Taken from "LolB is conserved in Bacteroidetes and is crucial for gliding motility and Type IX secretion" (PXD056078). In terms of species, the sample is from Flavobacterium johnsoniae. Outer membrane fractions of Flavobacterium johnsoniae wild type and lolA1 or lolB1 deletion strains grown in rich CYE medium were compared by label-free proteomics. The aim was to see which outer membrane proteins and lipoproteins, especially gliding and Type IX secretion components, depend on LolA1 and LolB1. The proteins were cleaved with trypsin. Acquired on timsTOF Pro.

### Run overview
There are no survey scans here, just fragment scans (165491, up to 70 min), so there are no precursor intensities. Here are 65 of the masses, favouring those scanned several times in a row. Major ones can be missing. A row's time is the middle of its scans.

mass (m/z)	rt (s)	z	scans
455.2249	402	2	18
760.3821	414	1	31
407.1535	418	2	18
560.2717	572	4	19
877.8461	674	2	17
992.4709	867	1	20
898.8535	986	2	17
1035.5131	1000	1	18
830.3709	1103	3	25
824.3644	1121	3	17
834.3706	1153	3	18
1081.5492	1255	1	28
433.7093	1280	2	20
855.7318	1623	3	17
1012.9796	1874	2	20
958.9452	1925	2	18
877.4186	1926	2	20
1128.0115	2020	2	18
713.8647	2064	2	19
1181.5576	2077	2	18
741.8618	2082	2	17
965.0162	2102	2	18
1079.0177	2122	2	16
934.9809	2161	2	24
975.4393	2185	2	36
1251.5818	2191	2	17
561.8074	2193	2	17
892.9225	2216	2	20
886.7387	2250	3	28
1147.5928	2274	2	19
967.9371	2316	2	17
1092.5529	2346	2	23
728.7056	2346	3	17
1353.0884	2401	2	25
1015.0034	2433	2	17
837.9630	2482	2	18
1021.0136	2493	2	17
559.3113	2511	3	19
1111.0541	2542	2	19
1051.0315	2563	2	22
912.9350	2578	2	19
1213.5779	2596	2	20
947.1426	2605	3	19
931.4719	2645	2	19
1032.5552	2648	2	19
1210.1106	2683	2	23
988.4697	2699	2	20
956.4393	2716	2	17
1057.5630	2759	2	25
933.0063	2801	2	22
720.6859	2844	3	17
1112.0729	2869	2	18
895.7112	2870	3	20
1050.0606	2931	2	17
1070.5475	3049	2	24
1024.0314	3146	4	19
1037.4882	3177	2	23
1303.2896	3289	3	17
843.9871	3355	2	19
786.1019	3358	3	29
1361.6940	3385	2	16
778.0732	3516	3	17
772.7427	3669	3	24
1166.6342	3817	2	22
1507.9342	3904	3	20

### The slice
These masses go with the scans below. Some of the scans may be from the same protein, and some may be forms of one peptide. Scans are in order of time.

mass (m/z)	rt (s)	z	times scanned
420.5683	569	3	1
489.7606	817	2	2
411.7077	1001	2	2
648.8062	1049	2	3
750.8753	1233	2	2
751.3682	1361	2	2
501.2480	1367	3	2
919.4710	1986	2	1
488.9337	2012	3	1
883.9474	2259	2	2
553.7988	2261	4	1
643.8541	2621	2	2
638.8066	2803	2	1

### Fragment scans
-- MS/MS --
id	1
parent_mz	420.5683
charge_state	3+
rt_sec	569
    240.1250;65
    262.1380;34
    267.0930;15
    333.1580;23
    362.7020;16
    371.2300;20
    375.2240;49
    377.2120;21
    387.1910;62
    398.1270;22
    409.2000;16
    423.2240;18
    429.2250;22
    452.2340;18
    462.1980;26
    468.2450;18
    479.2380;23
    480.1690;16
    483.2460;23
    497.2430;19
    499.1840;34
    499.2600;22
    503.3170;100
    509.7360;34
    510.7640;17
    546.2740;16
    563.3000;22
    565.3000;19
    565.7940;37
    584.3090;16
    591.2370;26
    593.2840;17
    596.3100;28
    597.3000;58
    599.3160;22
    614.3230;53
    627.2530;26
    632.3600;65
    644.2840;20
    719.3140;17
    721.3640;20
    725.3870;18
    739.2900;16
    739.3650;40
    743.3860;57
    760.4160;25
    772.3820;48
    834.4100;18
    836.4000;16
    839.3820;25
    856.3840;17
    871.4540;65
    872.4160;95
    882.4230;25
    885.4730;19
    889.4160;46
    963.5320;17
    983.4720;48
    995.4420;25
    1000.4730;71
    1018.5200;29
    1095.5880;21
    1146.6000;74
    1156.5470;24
Fragment ions: 262.14 = y2+; 375.22 = y3+; 503.32 = y4+; 632.36 = y5+; 760.42 = y6+; 1018.52 = y8+; 1146.60 = y9+; 371.23 = b3+; 885.47 = b7+; 743.39 = y6-NH3+; 871.45 = y7-H2O+; 565.30 = y9-NH3++; 483.25 = b4-NH3+; 739.37 = b6-H2O+; 1095.59 = b9-H2O+
Likeliest peptide: LKEEQEKLDK
Confidence: 99%
Source protein: MORN repeat protein (Fjoh_0610, A5FMC4)

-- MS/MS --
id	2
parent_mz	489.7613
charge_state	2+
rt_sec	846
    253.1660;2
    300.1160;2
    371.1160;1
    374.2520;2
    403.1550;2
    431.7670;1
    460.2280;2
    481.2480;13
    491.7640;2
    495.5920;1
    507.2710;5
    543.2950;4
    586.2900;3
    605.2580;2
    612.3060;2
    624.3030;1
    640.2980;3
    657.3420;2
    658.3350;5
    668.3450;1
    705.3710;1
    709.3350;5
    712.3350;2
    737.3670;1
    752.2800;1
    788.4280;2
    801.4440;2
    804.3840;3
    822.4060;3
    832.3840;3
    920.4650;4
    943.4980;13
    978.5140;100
Fragment ions: 507.27 = y4+; 709.34 = y6+; 822.41 = y7+; 543.30 = b5+; 657.34 = b6+; 804.38 = b7+; 605.26 = y5-NH3+; 253.17 = b2-NH3+; 640.30 = b6-NH3+; 481.25 = parent-NH3++; 978.51 = parent+
Likeliest peptide: RISDANFR
Confidence: 99%
Source protein: MORN repeat protein (Fjoh_0610, A5FMC4)

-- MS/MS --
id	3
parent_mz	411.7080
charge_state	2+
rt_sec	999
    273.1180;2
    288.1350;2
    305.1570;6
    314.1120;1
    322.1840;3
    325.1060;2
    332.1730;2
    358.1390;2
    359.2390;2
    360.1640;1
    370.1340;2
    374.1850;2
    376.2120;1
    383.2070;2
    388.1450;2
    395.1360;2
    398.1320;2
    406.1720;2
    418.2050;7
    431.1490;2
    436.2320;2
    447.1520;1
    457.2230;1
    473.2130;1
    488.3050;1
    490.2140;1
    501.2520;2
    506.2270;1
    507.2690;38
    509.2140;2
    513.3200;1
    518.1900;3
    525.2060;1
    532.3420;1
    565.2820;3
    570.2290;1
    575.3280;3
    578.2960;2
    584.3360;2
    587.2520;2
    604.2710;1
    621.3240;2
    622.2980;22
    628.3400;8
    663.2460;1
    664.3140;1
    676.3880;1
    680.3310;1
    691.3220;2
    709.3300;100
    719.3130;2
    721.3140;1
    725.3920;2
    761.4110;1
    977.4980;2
Fragment ions: 436.23 = y3+; 507.27 = y4+; 622.30 = y5+; 709.33 = y6+; 691.32 = y6-H2O+; 388.15 = internal-SDAN
Likeliest peptide: ISDANFR
Confidence: 99%
Source protein: MORN repeat protein (Fjoh_0610, A5FMC4)

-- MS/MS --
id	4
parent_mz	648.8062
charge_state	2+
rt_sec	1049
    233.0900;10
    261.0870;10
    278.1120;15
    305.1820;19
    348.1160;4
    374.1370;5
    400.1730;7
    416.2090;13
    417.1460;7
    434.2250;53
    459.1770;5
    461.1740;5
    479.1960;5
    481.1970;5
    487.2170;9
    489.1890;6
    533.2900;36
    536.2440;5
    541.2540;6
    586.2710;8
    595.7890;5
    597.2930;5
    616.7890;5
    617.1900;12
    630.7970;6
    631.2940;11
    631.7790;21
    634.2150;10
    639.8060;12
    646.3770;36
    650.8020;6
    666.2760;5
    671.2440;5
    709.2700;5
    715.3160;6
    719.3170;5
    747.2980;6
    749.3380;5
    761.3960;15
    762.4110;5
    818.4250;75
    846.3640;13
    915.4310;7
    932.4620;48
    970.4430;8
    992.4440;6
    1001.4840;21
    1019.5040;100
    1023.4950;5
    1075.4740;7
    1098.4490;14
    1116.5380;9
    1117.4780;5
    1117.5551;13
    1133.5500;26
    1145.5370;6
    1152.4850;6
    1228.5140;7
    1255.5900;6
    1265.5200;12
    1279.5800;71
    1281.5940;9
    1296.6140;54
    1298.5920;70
Fragment ions: 305.18 = y3+; 434.23 = y4+; 533.29 = y5+; 646.38 = y6+; 761.40 = y7+; 818.43 = y8+; 932.46 = y9+; 1019.50 = y10+; 1133.55 = y11+; 278.11 = b2+; 479.20 = b4+; 992.44 = b9+; 416.21 = y4-H2O+; 915.43 = y9-NH3+; 1001.48 = y10-H2O+; 1116.54 = y11-NH3+; 261.09 = b2-NH3+; 348.12 = b3-NH3+; 461.17 = b4-H2O+; 634.22 = b6-NH3+; 747.30 = b7-NH3+; 846.36 = b8-NH3+; 1075.47 = b10-H2O+; 639.81 = parent-H2O++; 1296.61 = parent+
Likeliest peptide: YNSNGDLVETGK
Confidence: 99%
Source protein: MORN repeat protein (Fjoh_0610, A5FMC4)

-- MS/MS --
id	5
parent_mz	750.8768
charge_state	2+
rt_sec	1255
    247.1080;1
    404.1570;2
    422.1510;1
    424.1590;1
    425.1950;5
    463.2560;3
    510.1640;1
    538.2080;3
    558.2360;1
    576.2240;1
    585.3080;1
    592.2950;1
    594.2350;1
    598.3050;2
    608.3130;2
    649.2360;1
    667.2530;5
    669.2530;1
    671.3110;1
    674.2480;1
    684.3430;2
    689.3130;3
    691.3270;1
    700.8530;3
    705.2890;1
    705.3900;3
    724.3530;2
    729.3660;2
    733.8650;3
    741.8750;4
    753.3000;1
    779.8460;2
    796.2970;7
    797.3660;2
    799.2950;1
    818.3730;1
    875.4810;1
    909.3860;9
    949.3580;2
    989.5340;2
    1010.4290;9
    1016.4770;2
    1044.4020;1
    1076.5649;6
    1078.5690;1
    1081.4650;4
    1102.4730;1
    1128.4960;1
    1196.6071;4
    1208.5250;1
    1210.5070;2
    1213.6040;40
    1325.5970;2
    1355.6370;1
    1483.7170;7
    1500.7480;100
Fragment ions: 463.26 = y4+; 592.30 = y5+; 705.39 = y6+; 875.48 = y8+; 989.53 = y9+; 1076.56 = y10+; 1213.60 = y11+; 425.20 = b3+; 1196.61 = y11-NH3+; 598.31 = y11-H2O++; 741.88 = parent-H2O++; 1500.75 = parent+
Likeliest peptide: TWHSNGIIESTQK
Confidence: 99%
Source protein: MORN repeat protein (Fjoh_0610, A5FMC4)
Apparently also in the isolation window: EYEATLEEC(cam)C(cam)AK, charge 2, m/z 751.81; its peaks: 667.25 = y5+; 796.30 = y6+; 909.39 = y7+; 1010.43 = y8+; 1081.47 = y9+; 1210.51 = y10+

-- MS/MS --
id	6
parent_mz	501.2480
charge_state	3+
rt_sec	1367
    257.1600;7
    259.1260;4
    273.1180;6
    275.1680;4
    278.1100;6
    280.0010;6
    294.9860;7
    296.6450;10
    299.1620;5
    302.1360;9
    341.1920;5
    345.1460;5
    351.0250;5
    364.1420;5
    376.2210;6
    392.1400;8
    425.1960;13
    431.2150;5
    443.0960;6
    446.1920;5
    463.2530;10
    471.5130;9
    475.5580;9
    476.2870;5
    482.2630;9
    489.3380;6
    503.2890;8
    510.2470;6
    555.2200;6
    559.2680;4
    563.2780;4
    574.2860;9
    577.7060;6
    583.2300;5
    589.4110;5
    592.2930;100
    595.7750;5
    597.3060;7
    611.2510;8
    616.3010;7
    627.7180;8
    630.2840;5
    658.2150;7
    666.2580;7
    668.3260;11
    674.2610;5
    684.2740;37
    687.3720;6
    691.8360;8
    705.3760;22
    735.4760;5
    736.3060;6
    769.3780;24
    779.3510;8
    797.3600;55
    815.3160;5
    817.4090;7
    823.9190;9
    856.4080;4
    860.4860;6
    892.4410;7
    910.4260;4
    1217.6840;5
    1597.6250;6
Compared with scan 5, this peptide measures about 0.98 Da heavier. Shared peaks include scan 5's b3+, y4+, y5+ and y6+.
Fragment ions: 275.17 = y2+; 376.22 = y3+; 463.25 = y4+; 592.29 = y5+; 296.65 = y5++; 705.38 = y6+; 425.20 = b3+; 684.27 = b6+; 797.36 = b7+; 910.43 = b8+; 257.16 = y2-H2O+; 574.29 = y5-H2O+; 687.37 = y6-H2O+; 691.84 = y12-H2O++; 666.26 = b6-H2O+; 779.35 = b7-H2O+; 892.44 = b8-H2O+; 431.22 = internal-IEST
Likeliest peptide: TWHSN(deam)GIIESTQK
Confidence: 95%
Source protein: MORN repeat protein (Fjoh_0610, A5FMC4)

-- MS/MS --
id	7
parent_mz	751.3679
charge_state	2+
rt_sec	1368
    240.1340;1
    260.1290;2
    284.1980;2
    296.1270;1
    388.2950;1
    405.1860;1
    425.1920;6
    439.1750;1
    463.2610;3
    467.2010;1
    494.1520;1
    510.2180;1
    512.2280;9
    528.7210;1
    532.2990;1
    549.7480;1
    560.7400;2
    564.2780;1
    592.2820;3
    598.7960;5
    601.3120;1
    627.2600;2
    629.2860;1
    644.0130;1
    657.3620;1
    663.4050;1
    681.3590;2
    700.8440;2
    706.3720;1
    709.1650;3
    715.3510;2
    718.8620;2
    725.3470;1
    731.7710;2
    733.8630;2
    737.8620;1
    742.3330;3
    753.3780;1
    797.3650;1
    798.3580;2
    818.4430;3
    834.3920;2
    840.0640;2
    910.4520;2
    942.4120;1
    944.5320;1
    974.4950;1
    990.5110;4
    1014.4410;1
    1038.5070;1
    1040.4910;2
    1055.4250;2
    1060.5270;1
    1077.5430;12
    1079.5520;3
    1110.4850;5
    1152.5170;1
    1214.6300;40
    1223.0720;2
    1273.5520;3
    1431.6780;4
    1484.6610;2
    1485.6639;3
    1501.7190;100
Same neutral mass as scan 6, in a different charge state and at about the same time. Shared peaks include scan 6's b3+, b7+ and y5+.
Fragment ions: 592.28 = y5+; 990.51 = y9+; 1077.54 = y10+; 700.84 = y12++; 425.19 = b3+; 512.23 = b4+; 627.26 = b5+; 797.37 = b7+; 910.45 = b8+; 1060.53 = y10-NH3+; 598.80 = y11-H2O++
Likeliest peptide: TWHSN(deam)GIIESTQK
Confidence: 70%
Runners-up: anything else (prob. 30%)
Source protein: MORN repeat protein (Fjoh_0610, A5FMC4), if the peptide is right

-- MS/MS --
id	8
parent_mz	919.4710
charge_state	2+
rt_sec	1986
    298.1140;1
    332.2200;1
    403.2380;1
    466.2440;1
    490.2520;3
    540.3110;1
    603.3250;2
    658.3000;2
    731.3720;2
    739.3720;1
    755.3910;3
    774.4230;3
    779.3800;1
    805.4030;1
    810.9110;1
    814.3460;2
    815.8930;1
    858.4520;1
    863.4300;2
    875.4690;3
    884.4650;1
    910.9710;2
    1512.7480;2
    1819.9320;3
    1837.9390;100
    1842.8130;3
Fragment ions: 490.25 = y4+; 603.33 = y5+; 755.39 = y15++; 466.24 = b5+; 779.38 = b8+; 910.97 = parent-NH3++; 1837.94 = parent+
Likeliest peptide: GGTIHNAQSGIAGALLDDK
Confidence: 90%
Source protein: MORN repeat protein (Fjoh_0610, A5FMC4)

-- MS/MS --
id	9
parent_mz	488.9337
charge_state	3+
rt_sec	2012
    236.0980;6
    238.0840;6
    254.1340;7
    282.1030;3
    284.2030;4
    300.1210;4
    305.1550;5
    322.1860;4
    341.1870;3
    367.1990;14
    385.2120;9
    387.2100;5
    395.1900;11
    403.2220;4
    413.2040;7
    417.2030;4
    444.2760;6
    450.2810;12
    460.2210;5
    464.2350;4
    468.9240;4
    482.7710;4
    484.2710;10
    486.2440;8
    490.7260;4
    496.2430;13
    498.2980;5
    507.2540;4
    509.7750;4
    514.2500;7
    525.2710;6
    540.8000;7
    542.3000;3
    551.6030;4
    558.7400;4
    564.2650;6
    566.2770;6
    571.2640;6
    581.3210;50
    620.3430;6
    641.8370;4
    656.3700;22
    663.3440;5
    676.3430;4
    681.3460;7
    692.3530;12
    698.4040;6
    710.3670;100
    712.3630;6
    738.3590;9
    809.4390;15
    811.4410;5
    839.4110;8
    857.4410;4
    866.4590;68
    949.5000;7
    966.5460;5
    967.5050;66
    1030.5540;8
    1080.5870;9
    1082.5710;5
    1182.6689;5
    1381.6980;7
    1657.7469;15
Fragment ions: none made
Likeliest peptide: no confident match

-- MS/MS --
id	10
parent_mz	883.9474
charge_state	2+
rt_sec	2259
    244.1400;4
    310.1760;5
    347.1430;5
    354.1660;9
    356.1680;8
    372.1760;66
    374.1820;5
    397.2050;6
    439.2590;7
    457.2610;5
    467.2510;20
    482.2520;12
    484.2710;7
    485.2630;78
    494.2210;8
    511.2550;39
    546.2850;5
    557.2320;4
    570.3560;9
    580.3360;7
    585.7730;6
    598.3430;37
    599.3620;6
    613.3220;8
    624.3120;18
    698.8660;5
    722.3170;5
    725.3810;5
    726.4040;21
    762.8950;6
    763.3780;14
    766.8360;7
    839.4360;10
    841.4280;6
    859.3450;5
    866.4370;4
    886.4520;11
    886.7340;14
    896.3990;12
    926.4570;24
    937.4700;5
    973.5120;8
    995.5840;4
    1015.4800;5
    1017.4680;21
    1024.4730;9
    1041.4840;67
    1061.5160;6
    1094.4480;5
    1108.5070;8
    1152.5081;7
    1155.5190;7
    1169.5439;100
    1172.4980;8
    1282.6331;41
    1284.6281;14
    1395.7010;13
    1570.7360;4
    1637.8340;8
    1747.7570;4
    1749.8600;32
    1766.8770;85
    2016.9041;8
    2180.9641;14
Fragment ions: 310.18 = y2+; 397.21 = y3+; 511.26 = y4+; 725.38 = y6+; 839.44 = y7+; 926.46 = y8+; 1041.48 = y9+; 1169.54 = y10+; 1282.63 = y11+; 1395.70 = y12+; 1637.83 = y14+; 372.18 = b3+; 485.26 = b4+; 598.34 = b5+; 726.40 = b6+; 841.43 = b7+; 494.22 = y4-NH3+; 1152.51 = y10-NH3+; 354.17 = b3-H2O+; 467.25 = b4-H2O+; 580.34 = b5-H2O+; 1766.88 = parent+
Likeliest peptide: ELEIIQDSNTLNSYK
Confidence: 99%
Source protein: MORN repeat protein (Fjoh_0610, A5FMC4)

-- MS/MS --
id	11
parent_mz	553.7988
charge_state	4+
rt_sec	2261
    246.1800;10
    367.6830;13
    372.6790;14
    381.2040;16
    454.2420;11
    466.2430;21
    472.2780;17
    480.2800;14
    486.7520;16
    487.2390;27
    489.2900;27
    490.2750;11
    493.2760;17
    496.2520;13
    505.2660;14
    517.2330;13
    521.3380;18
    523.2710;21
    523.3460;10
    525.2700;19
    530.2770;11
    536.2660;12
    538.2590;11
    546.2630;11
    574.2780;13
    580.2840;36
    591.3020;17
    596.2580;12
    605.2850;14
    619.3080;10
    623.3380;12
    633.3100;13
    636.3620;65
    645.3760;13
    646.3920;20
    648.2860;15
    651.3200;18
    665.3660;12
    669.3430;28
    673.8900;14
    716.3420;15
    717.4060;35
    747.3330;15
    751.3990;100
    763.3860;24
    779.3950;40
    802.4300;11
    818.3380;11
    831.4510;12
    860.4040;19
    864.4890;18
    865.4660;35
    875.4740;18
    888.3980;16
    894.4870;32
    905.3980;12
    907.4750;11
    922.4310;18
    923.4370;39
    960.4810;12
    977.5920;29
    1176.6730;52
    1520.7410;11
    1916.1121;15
Against scan 8, this peptide measures about 374.24 Da heavier. Recurring here: that scan's b5+ and b8+. Moved by the same mass: scan 8's y4+ to 864.49 (y7+ here).
Fragment ions: 246.18 = y2+; 521.34 = y4+; 636.36 = y5+; 751.40 = y6+; 864.49 = y7+; 489.29 = y8++; 1176.67 = y11+; 645.38 = y12++; 673.89 = y13++; 717.41 = y14++; 466.24 = b5+; 580.28 = b6+; 651.32 = b7+; 779.40 = b8+; 923.44 = b10+; 367.68 = y6-NH3++; 480.28 = y8-H2O++; 665.37 = y13-NH3++; 865.47 = y17-NH3++; 633.31 = b7-H2O+; 574.28 = b13-NH3++
Likeliest peptide: GGTIHNAQSGIAGALLDDKFVK
Confidence: 99%
Source protein: MORN repeat protein (Fjoh_0610, A5FMC4)

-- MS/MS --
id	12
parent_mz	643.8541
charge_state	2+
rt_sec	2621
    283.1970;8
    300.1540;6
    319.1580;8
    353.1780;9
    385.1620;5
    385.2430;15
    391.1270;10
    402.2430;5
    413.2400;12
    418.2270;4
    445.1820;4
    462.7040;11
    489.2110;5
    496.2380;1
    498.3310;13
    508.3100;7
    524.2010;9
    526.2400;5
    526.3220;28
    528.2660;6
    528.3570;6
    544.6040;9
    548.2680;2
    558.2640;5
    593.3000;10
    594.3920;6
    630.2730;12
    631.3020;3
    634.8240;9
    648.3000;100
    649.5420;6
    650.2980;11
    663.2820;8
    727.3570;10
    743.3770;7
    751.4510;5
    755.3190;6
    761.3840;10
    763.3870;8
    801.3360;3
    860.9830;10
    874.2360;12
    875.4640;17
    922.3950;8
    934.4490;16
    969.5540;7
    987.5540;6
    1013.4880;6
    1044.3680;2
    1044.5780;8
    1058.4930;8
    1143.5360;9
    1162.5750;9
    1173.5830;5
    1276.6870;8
Fragment ions: none made
Likeliest peptide: not identified

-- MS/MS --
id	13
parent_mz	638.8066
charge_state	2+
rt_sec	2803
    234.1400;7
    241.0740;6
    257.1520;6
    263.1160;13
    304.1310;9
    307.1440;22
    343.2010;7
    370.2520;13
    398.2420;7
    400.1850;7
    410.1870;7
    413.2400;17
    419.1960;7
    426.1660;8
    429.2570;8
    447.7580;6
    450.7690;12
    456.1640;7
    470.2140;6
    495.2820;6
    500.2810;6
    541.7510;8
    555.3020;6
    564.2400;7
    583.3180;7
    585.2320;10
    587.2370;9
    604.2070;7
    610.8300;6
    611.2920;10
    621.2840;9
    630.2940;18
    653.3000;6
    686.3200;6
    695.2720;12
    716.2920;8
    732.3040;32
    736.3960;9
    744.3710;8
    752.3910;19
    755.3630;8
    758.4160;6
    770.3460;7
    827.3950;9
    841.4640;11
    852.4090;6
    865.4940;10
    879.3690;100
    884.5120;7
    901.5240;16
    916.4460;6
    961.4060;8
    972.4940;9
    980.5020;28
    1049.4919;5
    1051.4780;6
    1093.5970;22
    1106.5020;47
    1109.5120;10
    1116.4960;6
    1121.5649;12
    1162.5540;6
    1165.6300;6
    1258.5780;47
Fragment ions: 307.14 = y2+; 470.21 = y3+; 585.23 = y4+; 732.30 = y5+; 879.37 = y6+; 1049.49 = y8+; 1106.50 = y9+; 398.24 = b5+; 630.29 = parent-NH3++; 426.17 = internal-FDY
Likeliest peptide: GLGGLFFDYC(cam)K
Confidence: 50%
Runners-up: GIGGLFFDYC(cam)K (prob. 50%)
Leucine and isoleucine cannot be told apart here.
Source protein: coproporphyrinogen oxidase (Fjoh_0950, A5FLD4)
Apparently also in the isolation window: LALDLEIATYR, charge 2, m/z 639.35; its peaks: 413.24 = b4+; 752.39 = y6+; 980.50 = y8+; 1093.60 = y9+

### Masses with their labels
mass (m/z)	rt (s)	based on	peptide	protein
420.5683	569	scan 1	LKEEQEKLDK	MORN repeat protein (A5FMC4)
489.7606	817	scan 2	RISDANFR	MORN repeat protein (A5FMC4)
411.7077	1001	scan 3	ISDANFR	MORN repeat protein (A5FMC4)
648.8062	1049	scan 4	YNSNGDLVETGK	MORN repeat protein (A5FMC4)
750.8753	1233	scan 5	TWHSNGIIESTQK	MORN repeat protein (A5FMC4)
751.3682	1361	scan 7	TWHSN(deam)GIIESTQK (uncertain)	MORN repeat protein (A5FMC4), if the peptide is right
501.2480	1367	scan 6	TWHSN(deam)GIIESTQK	MORN repeat protein (A5FMC4)
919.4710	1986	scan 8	GGTIHNAQSGIAGALLDDK	MORN repeat protein (A5FMC4)
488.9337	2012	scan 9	unknown	-
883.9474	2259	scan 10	ELEIIQDSNTLNSYK	MORN repeat protein (A5FMC4)
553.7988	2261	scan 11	GGTIHNAQSGIAGALLDDKFVK	MORN repeat protein (A5FMC4)
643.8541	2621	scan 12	unknown	-
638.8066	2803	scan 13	GLGGLFFDYC(cam)K (I or L uncertain)	coproporphyrinogen oxidase (A5FLD4)

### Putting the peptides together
- Scans 1, 2, 3, 4, 5, 6, 8, 10 and 11: 8 peptides of MORN repeat protein (Fjoh_0610, A5FMC4). These scans cover residues 29-36, 59-80, 104-116, 129-140, 181-190 and 197-211 of its 262 residues. Scan 7 may belong here too.